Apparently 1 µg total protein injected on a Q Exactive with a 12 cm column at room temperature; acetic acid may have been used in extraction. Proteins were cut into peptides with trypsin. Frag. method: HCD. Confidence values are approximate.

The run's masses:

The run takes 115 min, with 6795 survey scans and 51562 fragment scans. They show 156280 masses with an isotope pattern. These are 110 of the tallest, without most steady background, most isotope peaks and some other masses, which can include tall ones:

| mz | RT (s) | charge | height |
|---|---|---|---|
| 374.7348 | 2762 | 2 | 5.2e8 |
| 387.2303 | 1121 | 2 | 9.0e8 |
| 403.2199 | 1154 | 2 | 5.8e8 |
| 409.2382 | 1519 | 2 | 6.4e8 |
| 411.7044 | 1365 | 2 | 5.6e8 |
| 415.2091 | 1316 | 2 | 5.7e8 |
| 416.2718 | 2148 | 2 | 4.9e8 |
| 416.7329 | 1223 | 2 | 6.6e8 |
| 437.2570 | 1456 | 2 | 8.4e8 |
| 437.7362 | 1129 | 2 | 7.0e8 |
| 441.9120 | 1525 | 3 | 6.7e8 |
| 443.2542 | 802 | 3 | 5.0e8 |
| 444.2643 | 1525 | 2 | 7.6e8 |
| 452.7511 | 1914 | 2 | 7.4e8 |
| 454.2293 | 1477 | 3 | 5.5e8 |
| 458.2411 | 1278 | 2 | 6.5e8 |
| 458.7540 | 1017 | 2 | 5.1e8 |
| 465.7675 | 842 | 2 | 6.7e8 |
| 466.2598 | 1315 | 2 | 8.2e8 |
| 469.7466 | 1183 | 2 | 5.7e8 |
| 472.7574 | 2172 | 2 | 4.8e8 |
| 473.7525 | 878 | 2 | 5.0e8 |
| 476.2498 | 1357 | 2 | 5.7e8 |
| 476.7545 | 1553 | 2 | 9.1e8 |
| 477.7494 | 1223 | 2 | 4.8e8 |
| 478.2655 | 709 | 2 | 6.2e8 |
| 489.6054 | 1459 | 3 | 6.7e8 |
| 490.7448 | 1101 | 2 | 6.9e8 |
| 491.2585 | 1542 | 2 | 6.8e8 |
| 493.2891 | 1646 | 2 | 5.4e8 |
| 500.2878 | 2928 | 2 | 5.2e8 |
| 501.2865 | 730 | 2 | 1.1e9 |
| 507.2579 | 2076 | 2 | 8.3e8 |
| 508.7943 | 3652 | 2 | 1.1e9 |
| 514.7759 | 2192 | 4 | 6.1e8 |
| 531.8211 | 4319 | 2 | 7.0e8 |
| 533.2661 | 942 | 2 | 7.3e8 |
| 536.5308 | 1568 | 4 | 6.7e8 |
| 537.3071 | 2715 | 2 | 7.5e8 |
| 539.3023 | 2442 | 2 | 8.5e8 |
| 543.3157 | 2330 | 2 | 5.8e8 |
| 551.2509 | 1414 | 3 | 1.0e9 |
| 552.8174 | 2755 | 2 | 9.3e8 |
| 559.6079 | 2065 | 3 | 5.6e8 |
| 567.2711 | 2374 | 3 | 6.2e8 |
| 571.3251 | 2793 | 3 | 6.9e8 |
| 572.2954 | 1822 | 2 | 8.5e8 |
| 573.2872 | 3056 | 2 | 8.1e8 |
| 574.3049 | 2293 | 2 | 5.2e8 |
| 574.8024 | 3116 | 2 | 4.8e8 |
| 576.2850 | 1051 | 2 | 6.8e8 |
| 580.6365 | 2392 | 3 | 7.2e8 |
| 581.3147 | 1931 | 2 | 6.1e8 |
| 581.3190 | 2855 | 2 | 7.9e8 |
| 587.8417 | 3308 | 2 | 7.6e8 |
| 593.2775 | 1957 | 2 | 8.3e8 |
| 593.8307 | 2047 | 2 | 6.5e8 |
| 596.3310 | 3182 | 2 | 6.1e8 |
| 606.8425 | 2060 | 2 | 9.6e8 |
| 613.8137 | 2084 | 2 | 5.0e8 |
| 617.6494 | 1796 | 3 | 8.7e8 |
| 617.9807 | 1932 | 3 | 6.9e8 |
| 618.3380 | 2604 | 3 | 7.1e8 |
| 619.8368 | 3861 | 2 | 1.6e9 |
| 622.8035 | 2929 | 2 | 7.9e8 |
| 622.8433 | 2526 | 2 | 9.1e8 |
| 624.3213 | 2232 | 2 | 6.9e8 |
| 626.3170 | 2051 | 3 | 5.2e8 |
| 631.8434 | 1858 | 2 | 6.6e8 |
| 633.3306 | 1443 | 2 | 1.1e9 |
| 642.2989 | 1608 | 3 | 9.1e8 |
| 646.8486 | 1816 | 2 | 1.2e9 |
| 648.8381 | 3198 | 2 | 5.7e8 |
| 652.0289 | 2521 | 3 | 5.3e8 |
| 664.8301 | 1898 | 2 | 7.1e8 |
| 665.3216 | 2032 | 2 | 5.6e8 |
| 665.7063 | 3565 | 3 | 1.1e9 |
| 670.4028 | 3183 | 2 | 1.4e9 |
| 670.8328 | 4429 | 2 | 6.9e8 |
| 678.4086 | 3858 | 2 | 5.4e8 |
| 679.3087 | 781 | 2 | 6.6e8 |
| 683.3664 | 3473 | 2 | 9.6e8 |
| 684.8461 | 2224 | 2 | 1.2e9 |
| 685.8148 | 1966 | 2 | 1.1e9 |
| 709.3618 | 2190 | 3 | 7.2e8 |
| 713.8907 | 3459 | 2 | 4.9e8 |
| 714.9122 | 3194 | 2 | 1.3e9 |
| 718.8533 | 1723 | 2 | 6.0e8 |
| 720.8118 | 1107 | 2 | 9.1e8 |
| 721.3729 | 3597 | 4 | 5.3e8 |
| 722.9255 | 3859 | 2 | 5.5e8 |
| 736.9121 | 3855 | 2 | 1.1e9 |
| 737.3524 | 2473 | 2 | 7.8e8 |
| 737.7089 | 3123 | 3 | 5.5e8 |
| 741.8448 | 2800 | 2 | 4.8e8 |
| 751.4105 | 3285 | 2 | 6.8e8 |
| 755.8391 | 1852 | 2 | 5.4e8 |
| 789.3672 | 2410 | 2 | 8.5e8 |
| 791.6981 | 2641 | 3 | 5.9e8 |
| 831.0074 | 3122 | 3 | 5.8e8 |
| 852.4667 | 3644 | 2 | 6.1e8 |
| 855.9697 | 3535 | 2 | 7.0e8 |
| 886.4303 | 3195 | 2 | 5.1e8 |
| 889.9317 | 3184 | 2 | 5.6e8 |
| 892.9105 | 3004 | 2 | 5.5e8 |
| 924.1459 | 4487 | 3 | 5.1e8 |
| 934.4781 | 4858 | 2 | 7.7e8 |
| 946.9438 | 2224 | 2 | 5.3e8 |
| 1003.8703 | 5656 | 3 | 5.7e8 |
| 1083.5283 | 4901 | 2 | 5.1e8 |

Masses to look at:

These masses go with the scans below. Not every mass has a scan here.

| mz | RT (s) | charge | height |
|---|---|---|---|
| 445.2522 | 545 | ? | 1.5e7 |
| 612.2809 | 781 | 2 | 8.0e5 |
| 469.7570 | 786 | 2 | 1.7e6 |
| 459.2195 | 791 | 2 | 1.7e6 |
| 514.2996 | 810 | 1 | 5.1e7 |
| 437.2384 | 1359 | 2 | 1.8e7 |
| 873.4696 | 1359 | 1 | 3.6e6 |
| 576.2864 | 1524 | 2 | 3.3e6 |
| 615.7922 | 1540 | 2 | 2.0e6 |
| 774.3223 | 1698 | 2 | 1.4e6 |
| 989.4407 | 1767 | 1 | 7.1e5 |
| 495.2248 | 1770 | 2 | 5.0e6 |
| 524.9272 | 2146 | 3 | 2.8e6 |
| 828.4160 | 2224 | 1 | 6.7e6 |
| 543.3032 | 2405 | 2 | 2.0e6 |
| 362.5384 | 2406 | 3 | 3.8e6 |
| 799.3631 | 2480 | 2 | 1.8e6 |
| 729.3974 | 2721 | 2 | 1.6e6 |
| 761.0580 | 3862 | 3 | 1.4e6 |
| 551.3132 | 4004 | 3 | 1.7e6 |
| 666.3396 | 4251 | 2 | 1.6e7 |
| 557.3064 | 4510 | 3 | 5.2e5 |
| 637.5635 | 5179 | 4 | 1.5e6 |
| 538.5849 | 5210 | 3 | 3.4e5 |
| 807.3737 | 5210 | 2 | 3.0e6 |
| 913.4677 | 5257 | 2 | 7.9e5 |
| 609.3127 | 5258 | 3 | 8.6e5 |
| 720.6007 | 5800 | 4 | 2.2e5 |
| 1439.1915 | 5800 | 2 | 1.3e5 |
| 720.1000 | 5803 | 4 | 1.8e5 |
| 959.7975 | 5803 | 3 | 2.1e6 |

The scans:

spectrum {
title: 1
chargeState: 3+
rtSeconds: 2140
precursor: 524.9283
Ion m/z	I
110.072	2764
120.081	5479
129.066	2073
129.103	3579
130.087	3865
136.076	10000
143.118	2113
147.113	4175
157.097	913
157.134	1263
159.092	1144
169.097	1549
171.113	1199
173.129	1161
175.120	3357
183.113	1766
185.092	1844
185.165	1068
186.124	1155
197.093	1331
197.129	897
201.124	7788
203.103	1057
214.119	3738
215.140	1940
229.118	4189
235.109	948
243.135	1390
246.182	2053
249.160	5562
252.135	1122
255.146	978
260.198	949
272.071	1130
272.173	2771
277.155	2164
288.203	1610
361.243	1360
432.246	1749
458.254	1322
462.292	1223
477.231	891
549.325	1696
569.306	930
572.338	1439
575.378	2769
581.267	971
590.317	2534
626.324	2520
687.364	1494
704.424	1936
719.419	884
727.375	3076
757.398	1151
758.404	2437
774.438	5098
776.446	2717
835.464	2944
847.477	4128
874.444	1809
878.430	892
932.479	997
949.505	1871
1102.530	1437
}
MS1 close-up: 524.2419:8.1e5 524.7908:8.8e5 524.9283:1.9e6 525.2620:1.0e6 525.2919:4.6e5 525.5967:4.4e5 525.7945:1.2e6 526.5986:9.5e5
Possible peptides: {"IDLENNFTGHGEVK": "near certain"}
Peaks accounted for:
ion	m/z
imm H	110.072
imm F	120.081
y1-H2O	129.103
y1-NH3	130.087
y1	147.113
a2	201.124
b2	229.118
y2	246.182
y4	432.246
y5	569.306
y6	626.324
y7	727.375
y8	874.444
y10	1102.530
Likely interfering peptide: VNMELTTLK (2+), giving b2 214.119, y2 260.198, y3 361.243, y4 462.292, y5 575.378, y6 704.424, y7 835.464, y8 949.505

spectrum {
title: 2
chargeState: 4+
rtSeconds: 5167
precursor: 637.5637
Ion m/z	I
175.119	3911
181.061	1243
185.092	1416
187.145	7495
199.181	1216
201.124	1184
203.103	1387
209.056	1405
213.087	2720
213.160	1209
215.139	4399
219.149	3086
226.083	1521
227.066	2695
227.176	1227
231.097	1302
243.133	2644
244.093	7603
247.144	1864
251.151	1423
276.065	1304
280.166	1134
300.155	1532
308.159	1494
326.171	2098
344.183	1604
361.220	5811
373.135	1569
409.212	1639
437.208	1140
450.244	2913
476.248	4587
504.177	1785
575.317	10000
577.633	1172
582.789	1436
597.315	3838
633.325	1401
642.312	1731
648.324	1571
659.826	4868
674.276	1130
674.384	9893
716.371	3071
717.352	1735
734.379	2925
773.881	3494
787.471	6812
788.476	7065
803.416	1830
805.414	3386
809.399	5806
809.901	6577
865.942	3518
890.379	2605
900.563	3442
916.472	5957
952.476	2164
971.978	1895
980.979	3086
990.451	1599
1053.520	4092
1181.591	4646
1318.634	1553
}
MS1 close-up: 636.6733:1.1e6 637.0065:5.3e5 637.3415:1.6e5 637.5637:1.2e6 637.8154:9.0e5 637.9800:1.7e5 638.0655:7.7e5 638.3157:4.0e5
Possible peptides: {"DQETLETLADLHQTFAHFFQR": "near certain"}
Peaks accounted for:
ion	m/z
y1	175.119
TL-CO internal	187.145
ET-CO internal	203.103
ET-H2O internal	213.087
TL internal	215.139
b2-H2O	226.083
b2-NH3	227.066
ET internal	231.097
LE internal	243.133
b2	244.093
LH internal	251.151
LAD internal	300.155
ETL-H2O internal	326.171
ETL internal	344.183
b3	373.135
y3	450.244
y14^3	577.633
y9-NH3^2	582.789
y4	597.315
y10^2	659.826
y11^2	716.371
y5-NH3	717.352
y5	734.379
y12^2	773.881
y6	805.414
y13^2	809.399
y13^2 13C	809.901
y14^2	865.942
y15^2	916.472
y7	952.476
y16-H2O^2	971.978
y16^2	980.979
y8	1053.520
y9	1181.591
y10	1318.634
Likely interfering peptide: FVC[Carbamidomethyl]DLDASVLLVVDSVR (3+), giving b2 247.144, y3 361.220, y4 476.248, y5 575.317, y6 674.384, y7 787.471

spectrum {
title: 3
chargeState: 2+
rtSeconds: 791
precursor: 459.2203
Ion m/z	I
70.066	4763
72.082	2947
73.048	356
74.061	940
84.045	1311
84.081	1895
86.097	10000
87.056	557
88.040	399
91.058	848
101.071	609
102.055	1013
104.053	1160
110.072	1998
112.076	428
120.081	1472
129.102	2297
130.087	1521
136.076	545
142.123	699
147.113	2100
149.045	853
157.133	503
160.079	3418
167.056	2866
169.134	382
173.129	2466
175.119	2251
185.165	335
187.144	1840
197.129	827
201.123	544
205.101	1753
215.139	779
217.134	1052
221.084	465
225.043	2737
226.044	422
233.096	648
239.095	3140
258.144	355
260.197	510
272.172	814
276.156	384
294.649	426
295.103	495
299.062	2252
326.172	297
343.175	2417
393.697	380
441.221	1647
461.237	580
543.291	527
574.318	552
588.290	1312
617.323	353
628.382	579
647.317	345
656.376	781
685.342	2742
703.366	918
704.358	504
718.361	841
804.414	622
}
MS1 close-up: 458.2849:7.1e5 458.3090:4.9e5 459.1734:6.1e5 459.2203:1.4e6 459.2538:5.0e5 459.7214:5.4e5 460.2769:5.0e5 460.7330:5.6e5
Possible peptides: {"MTPFHER": "near certain"}
Peaks accounted for:
ion	m/z
imm P	70.066
imm T	74.061
imm E-H2O	84.045
imm E	102.055
imm M	104.053
imm H	110.072
imm F	120.081
y1	175.119
a2	205.101
b2	233.096
y4^2	294.649
y5^2	343.175
y6^2	393.697
y3	441.221
y4	588.290
y5	685.342

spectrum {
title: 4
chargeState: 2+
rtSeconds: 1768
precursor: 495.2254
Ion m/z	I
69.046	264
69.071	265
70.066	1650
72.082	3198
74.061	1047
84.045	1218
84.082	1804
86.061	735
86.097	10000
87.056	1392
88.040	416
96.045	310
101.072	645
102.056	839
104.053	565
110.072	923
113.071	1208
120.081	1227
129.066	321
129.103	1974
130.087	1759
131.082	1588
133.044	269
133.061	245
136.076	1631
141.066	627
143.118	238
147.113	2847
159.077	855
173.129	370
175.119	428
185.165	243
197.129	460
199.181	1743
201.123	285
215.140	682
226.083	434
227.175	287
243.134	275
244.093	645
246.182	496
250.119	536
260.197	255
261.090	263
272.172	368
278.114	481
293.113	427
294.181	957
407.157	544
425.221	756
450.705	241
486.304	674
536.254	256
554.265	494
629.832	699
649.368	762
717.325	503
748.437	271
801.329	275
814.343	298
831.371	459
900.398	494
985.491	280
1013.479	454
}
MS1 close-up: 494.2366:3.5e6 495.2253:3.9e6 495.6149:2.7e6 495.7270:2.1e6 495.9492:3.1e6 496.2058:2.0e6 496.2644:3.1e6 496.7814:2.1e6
Possible peptides: {"GTNYEMFK": "near certain"}
Peaks accounted for:
ion	m/z
imm T	74.061
imm E-H2O	84.045
imm K-NH3	84.082
imm N	87.056
imm E	102.056
imm M	104.053
imm F	120.081
y1-H2O	129.103
y1-NH3	130.087
a2	131.082
imm Y	136.076
b2-H2O	141.066
y1	147.113
b2	159.077
y2	294.181
NYE internal	407.157
y3	425.221
y4-H2O	536.254
y4	554.265
y5	717.325
y6-NH3	814.343
y6	831.371

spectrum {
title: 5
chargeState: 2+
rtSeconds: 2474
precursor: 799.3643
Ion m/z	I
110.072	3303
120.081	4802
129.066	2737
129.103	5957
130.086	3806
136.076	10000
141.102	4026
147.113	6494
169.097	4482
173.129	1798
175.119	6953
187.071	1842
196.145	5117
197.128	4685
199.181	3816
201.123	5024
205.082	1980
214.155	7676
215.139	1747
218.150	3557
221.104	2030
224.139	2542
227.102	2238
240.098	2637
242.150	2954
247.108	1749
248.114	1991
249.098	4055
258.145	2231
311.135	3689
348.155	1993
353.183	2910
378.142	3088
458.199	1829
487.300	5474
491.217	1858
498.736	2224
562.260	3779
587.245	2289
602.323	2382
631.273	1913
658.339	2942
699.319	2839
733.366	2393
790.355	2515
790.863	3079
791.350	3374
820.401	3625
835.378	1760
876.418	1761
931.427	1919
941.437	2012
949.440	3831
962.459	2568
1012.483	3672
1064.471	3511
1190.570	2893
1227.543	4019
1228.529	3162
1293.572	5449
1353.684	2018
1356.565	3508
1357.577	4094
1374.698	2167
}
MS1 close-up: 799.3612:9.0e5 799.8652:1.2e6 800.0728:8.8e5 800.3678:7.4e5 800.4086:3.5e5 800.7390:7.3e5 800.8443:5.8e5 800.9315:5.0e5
Possible peptides: {"QIEYDESMDALQR": "near certain"}
Peaks accounted for:
ion	m/z
imm Y	136.076
y1	175.119
a2	214.155
b2-H2O	224.139
b2	242.150
b3-H2O	353.183
y4	487.300
y5	602.323
b5-H2O	631.273
y6	733.366
parent-H2O^2	790.355
parent-H2O^2 13C	790.863
y7	820.401
y8-H2O	931.427
y8	949.440
y9	1064.471
y10	1227.543
y11	1356.565
y11 13C	1357.577

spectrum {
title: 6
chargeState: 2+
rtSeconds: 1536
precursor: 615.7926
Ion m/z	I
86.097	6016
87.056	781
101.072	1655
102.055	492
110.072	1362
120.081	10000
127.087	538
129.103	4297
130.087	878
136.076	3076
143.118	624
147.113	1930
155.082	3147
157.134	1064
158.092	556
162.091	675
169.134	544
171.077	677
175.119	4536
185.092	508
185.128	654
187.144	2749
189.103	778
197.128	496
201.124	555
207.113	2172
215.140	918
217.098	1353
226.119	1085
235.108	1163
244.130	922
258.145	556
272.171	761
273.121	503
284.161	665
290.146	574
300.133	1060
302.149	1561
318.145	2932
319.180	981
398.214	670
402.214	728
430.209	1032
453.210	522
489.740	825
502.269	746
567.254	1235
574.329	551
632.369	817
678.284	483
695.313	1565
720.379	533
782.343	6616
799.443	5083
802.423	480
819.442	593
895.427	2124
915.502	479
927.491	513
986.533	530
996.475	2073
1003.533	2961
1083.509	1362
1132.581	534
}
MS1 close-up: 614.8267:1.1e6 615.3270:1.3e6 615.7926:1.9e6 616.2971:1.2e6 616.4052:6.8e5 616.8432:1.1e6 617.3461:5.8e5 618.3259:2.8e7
Possible peptides: {"FSTLSQNYDR": "near certain"}
Peaks accounted for:
ion	m/z
imm L/I	86.097
imm N	87.056
imm Q	101.072
imm F	120.081
imm Y	136.076
y1-NH3	158.092
y1	175.119
TL-CO internal	187.144
TL-H2O internal	197.128
LS internal	201.124
a2	207.113
TL internal	215.140
b2-H2O	217.098
b2	235.108
y2-NH3	273.121
y2	290.146
b3-H2O	318.145
y3	453.210
y8-H2O^2	489.740
y4	567.254
y5-NH3	678.284
y5	695.313
y6	782.343
y7	895.427
y8	996.475
y9	1083.509

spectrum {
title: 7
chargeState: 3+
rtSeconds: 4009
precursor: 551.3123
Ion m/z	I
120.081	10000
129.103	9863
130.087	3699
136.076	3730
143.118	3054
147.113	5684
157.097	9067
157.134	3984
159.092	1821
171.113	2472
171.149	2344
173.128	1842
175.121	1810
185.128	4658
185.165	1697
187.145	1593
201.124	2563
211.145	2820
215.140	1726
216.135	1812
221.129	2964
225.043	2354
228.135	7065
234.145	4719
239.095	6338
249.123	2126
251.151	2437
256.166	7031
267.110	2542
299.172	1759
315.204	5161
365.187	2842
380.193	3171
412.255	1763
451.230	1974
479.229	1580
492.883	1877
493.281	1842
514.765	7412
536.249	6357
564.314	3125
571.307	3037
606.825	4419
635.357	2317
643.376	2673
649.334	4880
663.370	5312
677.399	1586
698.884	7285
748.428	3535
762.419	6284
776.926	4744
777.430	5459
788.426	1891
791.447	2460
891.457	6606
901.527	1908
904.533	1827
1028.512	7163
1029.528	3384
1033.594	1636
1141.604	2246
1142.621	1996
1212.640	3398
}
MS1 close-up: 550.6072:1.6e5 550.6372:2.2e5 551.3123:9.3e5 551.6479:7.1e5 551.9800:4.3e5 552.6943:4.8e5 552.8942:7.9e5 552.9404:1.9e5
Possible peptides: {"VGVAIALHEIIGNMSK": "near certain"}
Peaks accounted for:
ion	m/z
a2	129.103
y1-NH3	130.087
VA-CO internal	143.118
y1	147.113
b2	157.097
AI-CO internal	157.134
VA internal	171.113
AI internal	185.128
y2-H2O	216.135
GVA internal	228.135
y2	234.145
LH internal	251.151
b3	256.166
HE internal	267.110
y3	365.187
LHE internal	380.193
ALHE internal	451.230
y4	479.229
LHEI internal	493.281
y9^2	514.765
y5	536.249
y10^2	571.307
y11^2	606.825
y6	649.334
y12^2	663.370
y13^2	698.884
y7	762.419
y15^2	776.926
y15^2 13C	777.430
y8	891.457
y9	1028.512
y10	1141.604
y11	1212.640

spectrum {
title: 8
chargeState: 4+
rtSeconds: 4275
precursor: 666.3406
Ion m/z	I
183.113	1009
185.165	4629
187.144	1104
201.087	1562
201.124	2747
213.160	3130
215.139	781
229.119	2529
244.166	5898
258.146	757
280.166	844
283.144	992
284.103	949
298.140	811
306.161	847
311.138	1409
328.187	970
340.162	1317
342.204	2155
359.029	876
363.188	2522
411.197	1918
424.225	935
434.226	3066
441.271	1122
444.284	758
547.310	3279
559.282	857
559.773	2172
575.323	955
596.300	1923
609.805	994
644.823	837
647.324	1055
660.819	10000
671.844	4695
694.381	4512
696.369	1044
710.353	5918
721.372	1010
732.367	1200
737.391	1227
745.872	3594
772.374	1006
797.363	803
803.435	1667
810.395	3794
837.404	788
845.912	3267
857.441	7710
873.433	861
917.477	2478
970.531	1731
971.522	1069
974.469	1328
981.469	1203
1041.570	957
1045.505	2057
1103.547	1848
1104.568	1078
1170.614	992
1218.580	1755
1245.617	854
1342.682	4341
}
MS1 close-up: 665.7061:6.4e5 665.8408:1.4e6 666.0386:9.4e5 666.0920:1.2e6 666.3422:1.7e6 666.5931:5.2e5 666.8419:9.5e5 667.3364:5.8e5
Possible peptides: {"TTHALGRPGDANEVAEAIYFLASEK as its M+2 isotope": "near certain"}
Peaks accounted for:
ion	m/z
AE internal	201.087
EV-CO internal	201.124
EV internal	229.119
y2-H2O	258.146
YF-CO internal	283.144
YF internal	311.138
b3	340.162
y3	363.188
b4	411.197
IYF internal	424.225
y4	434.226
y5	547.310
b12^2	596.300
b13^2	660.819
y6	694.381
b14^2	710.353
b15^2	745.872
b16^2	810.395
b17-NH3^2	837.404
b17^2	845.912
y7	857.441
y8	970.531
y9	1041.570
y10	1170.614

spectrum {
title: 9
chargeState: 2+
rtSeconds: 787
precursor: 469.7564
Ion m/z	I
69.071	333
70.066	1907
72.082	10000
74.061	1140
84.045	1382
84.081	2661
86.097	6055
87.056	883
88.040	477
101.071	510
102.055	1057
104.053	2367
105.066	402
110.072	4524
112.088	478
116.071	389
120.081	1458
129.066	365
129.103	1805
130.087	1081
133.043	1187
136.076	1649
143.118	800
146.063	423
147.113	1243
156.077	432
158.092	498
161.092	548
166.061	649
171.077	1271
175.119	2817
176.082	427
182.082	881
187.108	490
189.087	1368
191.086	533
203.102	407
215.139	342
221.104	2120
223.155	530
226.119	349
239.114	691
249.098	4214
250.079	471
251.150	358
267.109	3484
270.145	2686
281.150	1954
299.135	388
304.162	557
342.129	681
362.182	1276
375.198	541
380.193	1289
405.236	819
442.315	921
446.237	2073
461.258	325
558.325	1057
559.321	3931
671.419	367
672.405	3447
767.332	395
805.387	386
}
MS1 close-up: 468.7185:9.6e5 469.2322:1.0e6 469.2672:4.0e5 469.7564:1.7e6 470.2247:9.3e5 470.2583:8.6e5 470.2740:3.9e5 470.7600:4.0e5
Possible peptides: {"EHLLAAER": "near certain"}
Peaks accounted for:
ion	m/z
imm E-H2O	84.045
imm L/I	86.097
a1	102.055
imm H	110.072
imm R-NH3	112.088
y1-NH3	158.092
y1	175.119
HL-CO internal	223.155
a2	239.114
b2-H2O	249.098
HL internal	251.150
b2	267.109
y2	304.162
b3-H2O	362.182
y3	375.198
b3	380.193
y7^2	405.236
y4	446.237
y5	559.321
y6	672.405

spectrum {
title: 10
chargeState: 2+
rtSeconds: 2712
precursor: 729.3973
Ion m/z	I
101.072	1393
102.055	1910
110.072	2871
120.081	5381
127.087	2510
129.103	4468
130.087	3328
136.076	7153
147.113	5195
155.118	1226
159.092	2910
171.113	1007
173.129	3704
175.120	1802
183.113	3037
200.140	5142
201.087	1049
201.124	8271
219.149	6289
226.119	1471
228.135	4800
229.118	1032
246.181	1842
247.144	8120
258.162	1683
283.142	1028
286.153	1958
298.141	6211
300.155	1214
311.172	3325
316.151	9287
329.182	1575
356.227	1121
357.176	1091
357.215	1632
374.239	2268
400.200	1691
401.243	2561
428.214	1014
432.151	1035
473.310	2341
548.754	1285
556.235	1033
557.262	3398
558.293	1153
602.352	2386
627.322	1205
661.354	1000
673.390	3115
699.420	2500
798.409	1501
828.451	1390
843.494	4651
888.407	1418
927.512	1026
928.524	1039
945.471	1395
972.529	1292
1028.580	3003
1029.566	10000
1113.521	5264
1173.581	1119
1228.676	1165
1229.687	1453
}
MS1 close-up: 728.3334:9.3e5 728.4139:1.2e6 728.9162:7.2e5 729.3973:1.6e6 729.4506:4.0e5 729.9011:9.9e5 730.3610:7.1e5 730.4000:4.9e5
Possible peptides: {"LSDIGEGIAEVQVK": "near certain"}
Peaks accounted for:
ion	m/z
imm Q	101.072
imm E	102.055
y1-H2O	129.103
y1-NH3	130.087
y1	147.113
a2	173.129
b2-H2O	183.113
b2	201.124
y2	246.181
b3-H2O	298.141
IGE internal	300.155
b3	316.151
y3-H2O	356.227
EVQ internal	357.176
y3-NH3	357.215
y3	374.239
AEVQ internal	428.214
y4	473.310
y5	602.352
y6	673.390
y8	843.494
y9	972.529
y10	1029.566

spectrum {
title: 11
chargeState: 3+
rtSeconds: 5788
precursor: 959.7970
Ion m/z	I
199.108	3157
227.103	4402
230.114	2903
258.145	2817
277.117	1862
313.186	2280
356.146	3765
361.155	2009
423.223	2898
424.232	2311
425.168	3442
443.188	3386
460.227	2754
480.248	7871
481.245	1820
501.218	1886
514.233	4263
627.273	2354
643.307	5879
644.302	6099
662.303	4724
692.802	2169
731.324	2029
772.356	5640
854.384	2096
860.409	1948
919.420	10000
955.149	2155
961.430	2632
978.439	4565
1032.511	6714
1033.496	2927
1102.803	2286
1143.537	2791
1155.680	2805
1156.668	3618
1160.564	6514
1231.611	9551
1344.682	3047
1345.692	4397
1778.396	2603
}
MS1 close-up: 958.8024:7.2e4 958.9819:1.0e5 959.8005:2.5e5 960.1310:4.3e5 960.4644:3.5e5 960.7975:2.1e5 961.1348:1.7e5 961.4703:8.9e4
Possible peptides: {"QTMVAMSQTPEESLLAQLFEYGFEK": "near certain"}
Peaks accounted for:
ion	m/z
TP internal	199.108
PE internal	227.103
b2	230.114
y2-H2O	258.145
FE internal	277.117
LAQ internal	313.186
PEE internal	356.146
b3	361.155
y3	423.223
b4-NH3	443.188
b4	460.227
y4	480.248
b5-NH3	514.233
y5	643.307
b6-H2O	644.302
b6	662.303
b7-H2O	731.324
y6	772.356
y7	919.420
b9-NH3	961.430
b9	978.439
y8	1032.511
y9-NH3	1143.537
y9	1160.564
y10	1231.611
y11	1344.682
y11 13C	1345.692

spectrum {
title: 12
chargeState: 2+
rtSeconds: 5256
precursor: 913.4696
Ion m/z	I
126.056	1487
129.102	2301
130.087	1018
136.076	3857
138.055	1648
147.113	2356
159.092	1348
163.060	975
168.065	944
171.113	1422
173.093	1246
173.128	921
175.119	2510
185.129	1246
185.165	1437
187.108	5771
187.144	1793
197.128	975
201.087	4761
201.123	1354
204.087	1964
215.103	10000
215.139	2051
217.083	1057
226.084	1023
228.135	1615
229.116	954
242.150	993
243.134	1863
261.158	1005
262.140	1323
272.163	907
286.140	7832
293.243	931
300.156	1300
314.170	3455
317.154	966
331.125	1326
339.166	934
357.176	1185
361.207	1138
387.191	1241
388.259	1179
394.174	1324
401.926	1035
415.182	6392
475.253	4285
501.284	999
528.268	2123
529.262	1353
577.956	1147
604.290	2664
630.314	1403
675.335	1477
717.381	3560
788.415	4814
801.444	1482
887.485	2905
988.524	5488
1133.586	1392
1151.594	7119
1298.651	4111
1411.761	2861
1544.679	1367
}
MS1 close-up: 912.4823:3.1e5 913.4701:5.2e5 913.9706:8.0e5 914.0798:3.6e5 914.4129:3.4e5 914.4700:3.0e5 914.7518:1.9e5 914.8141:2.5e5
Possible peptides: {"DVAELFYTVALENVDK": "near certain"}
Peaks accounted for:
ion	m/z
y1-H2O	129.102
y1-NH3	130.087
imm Y	136.076
y1	147.113
VA internal	171.113
AE-CO internal	173.093
TV-CO internal	173.128
AL internal	185.129
a2	187.108
AE internal	201.087
TV internal	201.123
b2	215.103
EL-CO internal	215.139
EL internal	243.134
LF internal	261.158
y2	262.140
TVA internal	272.163
b3	286.140
VAE internal	300.156
AEL internal	314.170
LEN-H2O internal	339.166
LEN internal	357.176
y3	361.207
a4	387.191
b4	415.182
y4	475.253
b5	528.268
y5	604.290
b6	675.335
y6	717.381
y7	788.415
y8	887.485
y9	988.524
y10-H2O	1133.586
y10	1151.594
y11	1298.651
y12	1411.761

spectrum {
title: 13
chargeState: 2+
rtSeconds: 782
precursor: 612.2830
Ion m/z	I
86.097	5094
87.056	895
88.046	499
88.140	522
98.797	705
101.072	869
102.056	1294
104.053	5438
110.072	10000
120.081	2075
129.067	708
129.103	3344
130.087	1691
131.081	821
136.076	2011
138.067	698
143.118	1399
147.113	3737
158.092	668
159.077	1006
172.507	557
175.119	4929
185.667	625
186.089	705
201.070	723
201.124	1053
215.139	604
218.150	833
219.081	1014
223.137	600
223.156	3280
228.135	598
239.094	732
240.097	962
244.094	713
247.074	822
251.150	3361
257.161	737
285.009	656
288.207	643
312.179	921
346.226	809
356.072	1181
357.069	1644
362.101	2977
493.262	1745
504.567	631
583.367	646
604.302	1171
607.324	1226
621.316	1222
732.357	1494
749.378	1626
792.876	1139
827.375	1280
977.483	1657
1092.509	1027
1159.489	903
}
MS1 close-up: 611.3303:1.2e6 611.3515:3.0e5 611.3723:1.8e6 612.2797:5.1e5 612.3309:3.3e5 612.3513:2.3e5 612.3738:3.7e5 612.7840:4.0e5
Possible peptides: {"MDDIQQSTSAK": "near certain"}
Peaks accounted for:
ion	m/z
imm L/I	86.097
imm M	104.053
y1-H2O	129.103
y1-NH3	130.087
y1	147.113
y2-NH3	201.124
y2	218.150
a2	219.081
b2	247.074
b3	362.101
y5	493.262
y6-NH3	604.302
y6	621.316
y7-NH3	732.357
y7	749.378
y9	977.483
y10	1092.509

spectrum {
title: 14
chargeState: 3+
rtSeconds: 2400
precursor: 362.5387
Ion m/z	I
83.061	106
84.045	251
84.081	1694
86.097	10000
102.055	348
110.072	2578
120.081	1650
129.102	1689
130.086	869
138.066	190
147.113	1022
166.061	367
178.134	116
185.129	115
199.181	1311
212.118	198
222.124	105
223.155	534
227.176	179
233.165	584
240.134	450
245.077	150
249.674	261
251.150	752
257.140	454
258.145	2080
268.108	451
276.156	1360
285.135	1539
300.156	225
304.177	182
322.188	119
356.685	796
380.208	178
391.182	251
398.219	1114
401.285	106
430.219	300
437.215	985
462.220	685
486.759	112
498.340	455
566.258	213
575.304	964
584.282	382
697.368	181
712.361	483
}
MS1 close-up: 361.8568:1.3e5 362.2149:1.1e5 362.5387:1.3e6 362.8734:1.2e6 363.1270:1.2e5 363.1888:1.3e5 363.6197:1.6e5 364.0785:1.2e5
Possible peptides: {"LLFHLADEK": "near certain"}
Peaks accounted for:
ion	m/z
imm E-H2O	84.045
imm K-NH3	84.081
imm L/I	86.097
imm E	102.055
imm H	110.072
imm F	120.081
y1-H2O	129.102
y1-NH3	130.086
y1	147.113
LA internal	185.129
a2	199.181
HL-CO internal	223.155
b2	227.176
DE internal	245.077
HL internal	251.150
FH-CO internal	257.140
y2-H2O	258.145
y2	276.156
FH internal	285.135
LAD internal	300.156
HLA internal	322.188
y6^2	356.685
y3	391.182
LFH internal	398.219
y7^2	430.219
HLAD internal	437.215
y4	462.220
y8^2	486.759
y5	575.304
y6	712.361

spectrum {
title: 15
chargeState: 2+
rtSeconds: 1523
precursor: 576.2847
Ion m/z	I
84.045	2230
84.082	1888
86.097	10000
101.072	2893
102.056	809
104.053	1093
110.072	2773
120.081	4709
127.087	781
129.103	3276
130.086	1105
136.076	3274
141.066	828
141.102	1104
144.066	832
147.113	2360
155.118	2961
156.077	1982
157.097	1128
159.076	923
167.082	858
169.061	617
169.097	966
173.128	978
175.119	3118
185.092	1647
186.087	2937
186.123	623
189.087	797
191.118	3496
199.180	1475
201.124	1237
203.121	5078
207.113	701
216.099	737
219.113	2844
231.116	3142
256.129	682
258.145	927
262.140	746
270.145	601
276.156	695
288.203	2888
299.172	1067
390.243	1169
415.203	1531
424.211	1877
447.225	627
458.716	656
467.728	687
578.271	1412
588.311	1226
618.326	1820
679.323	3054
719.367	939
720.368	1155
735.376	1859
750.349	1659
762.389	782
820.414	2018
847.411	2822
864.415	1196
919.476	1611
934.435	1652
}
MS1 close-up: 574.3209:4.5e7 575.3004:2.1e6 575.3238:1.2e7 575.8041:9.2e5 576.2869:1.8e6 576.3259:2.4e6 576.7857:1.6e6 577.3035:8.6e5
Possible peptides: no reliable match

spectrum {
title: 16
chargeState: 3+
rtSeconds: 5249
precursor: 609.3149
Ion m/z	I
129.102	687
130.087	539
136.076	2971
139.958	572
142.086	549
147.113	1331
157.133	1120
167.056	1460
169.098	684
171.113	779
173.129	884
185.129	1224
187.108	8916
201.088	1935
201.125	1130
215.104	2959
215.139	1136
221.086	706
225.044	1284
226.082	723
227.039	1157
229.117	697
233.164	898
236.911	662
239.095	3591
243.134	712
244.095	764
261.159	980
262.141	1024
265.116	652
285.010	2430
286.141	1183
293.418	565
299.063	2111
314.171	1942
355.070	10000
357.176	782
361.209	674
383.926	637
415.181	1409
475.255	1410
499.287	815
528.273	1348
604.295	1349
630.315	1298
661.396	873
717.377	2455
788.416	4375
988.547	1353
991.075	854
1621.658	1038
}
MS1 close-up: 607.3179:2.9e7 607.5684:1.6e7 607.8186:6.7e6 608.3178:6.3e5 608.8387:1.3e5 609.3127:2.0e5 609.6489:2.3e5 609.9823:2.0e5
Same neutral mass as scan 12, in a different charge state and at about the same time. Recurring here: scan 12's b5, y1, y2, y3, y4, y5, y6 and y7.
Possible peptides: {"DVAELFYTVALENVDK": "near certain"}
Peaks accounted for:
ion	m/z
y1-H2O	129.102
y1-NH3	130.087
imm Y	136.076
y1	147.113
AL-CO internal	157.133
VA internal	171.113
TV-CO internal	173.129
AL internal	185.129
a2	187.108
AE internal	201.088
TV internal	201.125
b2	215.104
EL-CO internal	215.139
EN-H2O internal	226.082
LF-CO internal	233.164
EL internal	243.134
EN internal	244.095
LF internal	261.159
y2	262.141
b3	286.141
AEL internal	314.171
LEN internal	357.176
y3	361.209
b4	415.181
y4	475.255
b5	528.273
y5	604.295
y6	717.377
y7	788.416
y9	988.547

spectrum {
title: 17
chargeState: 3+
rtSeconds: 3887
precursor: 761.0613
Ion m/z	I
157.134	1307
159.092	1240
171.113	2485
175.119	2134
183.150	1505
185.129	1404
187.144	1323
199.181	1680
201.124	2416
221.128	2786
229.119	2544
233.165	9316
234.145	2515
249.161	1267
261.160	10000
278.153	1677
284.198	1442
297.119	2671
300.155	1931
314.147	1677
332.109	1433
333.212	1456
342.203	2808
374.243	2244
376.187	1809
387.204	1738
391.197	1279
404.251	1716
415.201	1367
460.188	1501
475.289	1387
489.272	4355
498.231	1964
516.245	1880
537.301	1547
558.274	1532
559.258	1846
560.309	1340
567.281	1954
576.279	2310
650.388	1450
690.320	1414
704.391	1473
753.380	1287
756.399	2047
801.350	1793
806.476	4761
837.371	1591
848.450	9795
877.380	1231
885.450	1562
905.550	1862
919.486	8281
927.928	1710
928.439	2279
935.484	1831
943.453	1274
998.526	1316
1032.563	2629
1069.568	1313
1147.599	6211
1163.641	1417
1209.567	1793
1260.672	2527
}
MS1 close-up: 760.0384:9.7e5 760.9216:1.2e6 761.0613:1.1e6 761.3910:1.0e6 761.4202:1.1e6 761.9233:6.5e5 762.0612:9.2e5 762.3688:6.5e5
Possible peptides: {"QGQYVPM[Oxidation]GIEEQVGVIYAGVK": "very likely"}
Peaks accounted for:
ion	m/z
b3-NH3	297.119
b3	314.147
y4	374.243
b4-NH3	460.188
y5	537.301
b5-H2O	558.274
b5-NH3	559.258
b5	576.279
y6	650.388
y8	806.476
b8	877.380
y9	905.550

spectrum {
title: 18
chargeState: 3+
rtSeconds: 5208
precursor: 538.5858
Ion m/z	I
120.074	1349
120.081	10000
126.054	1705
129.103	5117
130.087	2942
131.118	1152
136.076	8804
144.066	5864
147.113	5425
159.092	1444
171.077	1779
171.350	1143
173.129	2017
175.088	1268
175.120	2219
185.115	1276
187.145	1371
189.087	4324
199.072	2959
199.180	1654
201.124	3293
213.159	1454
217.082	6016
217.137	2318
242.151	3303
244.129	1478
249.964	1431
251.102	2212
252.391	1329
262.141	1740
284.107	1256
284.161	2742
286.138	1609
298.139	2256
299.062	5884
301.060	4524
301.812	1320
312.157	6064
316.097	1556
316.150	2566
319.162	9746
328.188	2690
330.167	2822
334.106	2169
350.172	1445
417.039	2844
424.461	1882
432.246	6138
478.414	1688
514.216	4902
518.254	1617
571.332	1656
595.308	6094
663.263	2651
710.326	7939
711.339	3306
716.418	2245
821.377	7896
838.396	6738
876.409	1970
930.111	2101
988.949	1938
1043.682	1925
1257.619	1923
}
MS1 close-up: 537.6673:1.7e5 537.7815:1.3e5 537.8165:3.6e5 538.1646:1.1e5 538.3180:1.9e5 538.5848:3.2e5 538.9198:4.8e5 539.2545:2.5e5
Possible peptides: {"DTISDMIQDYLGDK": "near certain"}
Peaks accounted for:
ion	m/z
y1-H2O	129.103
y1-NH3	130.087
imm Y	136.076
y1	147.113
IS-CO internal	173.129
a2	189.087
b2-H2O	199.072
IS internal	201.124
b2	217.082
IQ internal	242.151
y2-H2O	244.129
y2	262.141
LGD internal	286.138
ISD-H2O internal	298.139
b3-H2O	312.157
SDM-H2O internal	316.097
ISD internal	316.150
y3	319.162
b3	330.167
SDM internal	334.106
y4	432.246
b5-H2O	514.216
y5	595.308
b6	663.263
y7-NH3	821.377
y7	838.396

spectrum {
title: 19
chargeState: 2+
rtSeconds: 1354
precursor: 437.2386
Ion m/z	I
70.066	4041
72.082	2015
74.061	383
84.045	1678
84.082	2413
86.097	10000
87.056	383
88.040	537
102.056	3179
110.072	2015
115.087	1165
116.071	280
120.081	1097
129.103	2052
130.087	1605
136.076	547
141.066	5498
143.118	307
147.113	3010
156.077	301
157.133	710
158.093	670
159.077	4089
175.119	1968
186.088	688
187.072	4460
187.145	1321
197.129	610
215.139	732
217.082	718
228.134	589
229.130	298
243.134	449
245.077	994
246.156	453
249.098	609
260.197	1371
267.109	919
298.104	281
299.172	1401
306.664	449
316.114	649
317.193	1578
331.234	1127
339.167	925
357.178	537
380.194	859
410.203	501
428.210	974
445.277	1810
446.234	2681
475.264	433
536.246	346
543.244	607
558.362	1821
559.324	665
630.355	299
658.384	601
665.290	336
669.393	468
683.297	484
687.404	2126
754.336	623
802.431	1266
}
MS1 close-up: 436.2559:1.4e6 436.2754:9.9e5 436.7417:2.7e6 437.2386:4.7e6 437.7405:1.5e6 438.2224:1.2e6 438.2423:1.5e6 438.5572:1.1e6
Possible peptides: {"ADELNALK": "near certain"}
Peaks accounted for:
ion	m/z
imm E-H2O	84.045
imm K-NH3	84.082
imm L/I	86.097
imm N	87.056
imm D	88.040
imm E	102.056
y1-H2O	129.103
y1-NH3	130.087
y1	147.113
a2	159.077
b2	187.072
y2	260.197
b3-H2O	298.104
LNA internal	299.172
b3	316.114
y3	331.234
ELN-H2O internal	339.167
ELN internal	357.178
y4	445.277
b5	543.244
y5	558.362
y6-H2O	669.393
y6	687.404
y7	802.431

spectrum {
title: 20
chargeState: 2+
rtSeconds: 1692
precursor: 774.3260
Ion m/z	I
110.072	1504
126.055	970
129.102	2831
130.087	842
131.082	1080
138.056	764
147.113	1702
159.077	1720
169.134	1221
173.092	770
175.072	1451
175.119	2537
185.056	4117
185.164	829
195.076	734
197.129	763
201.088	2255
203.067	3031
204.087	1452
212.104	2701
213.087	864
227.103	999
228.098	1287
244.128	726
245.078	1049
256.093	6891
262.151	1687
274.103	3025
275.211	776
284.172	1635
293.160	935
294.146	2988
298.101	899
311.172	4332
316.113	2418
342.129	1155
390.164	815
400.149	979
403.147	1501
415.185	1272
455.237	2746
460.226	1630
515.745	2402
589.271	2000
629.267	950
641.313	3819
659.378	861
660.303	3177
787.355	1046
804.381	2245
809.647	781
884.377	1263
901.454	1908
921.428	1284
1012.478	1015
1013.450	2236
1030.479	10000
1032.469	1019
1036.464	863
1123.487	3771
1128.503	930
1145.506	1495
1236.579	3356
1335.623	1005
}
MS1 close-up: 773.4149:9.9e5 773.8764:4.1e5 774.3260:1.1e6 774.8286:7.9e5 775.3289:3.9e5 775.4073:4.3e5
Possible peptides: {"DSAEDPEYWGNHK": "near certain"}
Peaks accounted for:
ion	m/z
imm H	110.072
y1-H2O	129.102
y1-NH3	130.087
SA-CO internal	131.082
y1	147.113
SA internal	159.077
AE-CO internal	173.092
a2	175.072
b2-H2O	185.056
AE internal	201.088
b2	203.067
DP internal	213.087
PE internal	227.103
ED internal	245.078
b3-H2O	256.093
b3	274.103
y2	284.172
AED internal	316.113
EDP internal	342.129
PEY internal	390.164
b4	403.147
y4	455.237
y8^2	515.745
y10-NH3^2	629.267
y5	641.313
y6-NH3	787.355
y6	804.381
y8-NH3	1013.450
y8	1030.479
y9	1145.506

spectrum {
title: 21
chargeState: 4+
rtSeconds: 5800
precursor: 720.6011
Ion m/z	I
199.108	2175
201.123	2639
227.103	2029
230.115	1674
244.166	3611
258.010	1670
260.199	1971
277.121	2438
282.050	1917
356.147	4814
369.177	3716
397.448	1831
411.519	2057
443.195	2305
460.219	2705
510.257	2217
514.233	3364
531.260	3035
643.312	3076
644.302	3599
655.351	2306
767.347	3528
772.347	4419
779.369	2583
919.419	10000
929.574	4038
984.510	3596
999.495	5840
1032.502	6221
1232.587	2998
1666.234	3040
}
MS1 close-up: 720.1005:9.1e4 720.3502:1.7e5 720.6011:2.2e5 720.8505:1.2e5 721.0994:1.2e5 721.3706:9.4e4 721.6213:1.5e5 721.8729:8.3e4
Possible peptides: {"QTMVAMSQTPEESLLAQLFEYGFEK as its M+2 isotope": "very likely"}
Peaks accounted for:
ion	m/z
b2	230.115
PEE internal	356.147
b4-NH3	443.195
b4	460.219
b5-NH3	514.233
b5	531.260
y5	643.312
b6-H2O	644.302
y6	772.347
y7	919.419
y8	1032.502

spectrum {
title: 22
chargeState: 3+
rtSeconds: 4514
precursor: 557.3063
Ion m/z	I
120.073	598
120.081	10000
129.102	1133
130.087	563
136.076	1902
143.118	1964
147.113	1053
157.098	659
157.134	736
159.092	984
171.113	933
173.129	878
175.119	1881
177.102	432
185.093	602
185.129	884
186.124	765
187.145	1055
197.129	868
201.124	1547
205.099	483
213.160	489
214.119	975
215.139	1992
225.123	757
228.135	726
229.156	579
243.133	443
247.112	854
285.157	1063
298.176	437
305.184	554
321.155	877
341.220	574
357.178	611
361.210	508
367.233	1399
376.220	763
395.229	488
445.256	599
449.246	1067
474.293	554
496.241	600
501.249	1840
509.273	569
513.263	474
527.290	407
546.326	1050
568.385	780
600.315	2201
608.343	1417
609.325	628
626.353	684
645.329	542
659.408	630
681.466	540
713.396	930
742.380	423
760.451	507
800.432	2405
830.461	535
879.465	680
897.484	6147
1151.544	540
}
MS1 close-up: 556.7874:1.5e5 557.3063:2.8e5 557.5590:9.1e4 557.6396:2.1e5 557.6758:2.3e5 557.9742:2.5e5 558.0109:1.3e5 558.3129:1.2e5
Possible peptides: {"ELGINVFPSLVYYR": "near certain"}
Peaks accounted for:
ion	m/z
imm F	120.081
imm Y	136.076
LG-CO internal	143.118
PS-CO internal	157.098
LG internal	171.113
SL-CO internal	173.129
y1	175.119
PS internal	185.093
NV-CO internal	186.124
SL internal	201.124
LV internal	213.160
NV internal	214.119
a2	215.139
b2-H2O	225.123
IN internal	228.135
b2	243.133
GIN internal	285.157
PSL internal	298.176
y2-NH3	321.155
b4-H2O	395.229
y7^2	449.246
y3	501.249
b5-H2O	509.273
b5	527.290
y4	600.315
b6-H2O	608.343
b6-NH3	609.325
b6	626.353
y5	713.396
y6	800.432
y7-H2O	879.465
y7	897.484

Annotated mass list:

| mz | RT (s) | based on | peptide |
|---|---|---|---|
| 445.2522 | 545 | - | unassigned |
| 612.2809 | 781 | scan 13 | MDDIQQSTSAK |
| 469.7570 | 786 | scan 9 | EHLLAAER |
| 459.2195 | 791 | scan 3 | MTPFHER |
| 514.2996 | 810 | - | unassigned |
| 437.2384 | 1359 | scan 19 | ADELNALK |
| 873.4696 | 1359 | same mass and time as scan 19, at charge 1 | ADELNALK |
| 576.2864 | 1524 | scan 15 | unassigned |
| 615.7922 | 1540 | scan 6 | FSTLSQNYDR |
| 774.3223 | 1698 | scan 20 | DSAEDPEYWGNHK |
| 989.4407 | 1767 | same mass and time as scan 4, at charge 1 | GTNYEMFK |
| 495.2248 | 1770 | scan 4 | GTNYEMFK |
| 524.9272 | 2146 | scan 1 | IDLENNFTGHGEVK |
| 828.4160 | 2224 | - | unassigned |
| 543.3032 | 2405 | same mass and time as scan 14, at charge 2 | LLFHLADEK |
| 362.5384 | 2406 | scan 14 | LLFHLADEK |
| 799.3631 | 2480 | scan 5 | QIEYDESMDALQR |
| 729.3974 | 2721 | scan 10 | LSDIGEGIAEVQVK |
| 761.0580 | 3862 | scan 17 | QGQYVPM[Oxidation]GIEEQVGVIYAGVK |
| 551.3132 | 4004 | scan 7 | VGVAIALHEIIGNMSK |
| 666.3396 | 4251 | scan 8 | TTHALGRPGDANEVAEAIYFLASEK as its M+2 isotope |
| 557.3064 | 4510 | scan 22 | ELGINVFPSLVYYR |
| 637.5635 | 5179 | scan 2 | DQETLETLADLHQTFAHFFQR |
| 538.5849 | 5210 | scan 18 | DTISDMIQDYLGDK |
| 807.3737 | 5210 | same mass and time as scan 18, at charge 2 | DTISDMIQDYLGDK |
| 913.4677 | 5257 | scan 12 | DVAELFYTVALENVDK |
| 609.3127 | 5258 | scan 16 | DVAELFYTVALENVDK |
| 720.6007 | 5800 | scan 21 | QTMVAMSQTPEESLLAQLFEYGFEK as its M+2 isotope |
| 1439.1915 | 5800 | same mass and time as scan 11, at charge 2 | QTMVAMSQTPEESLLAQLFEYGFEK |
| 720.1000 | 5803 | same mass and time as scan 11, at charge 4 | QTMVAMSQTPEESLLAQLFEYGFEK |
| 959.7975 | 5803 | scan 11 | QTMVAMSQTPEESLLAQLFEYGFEK |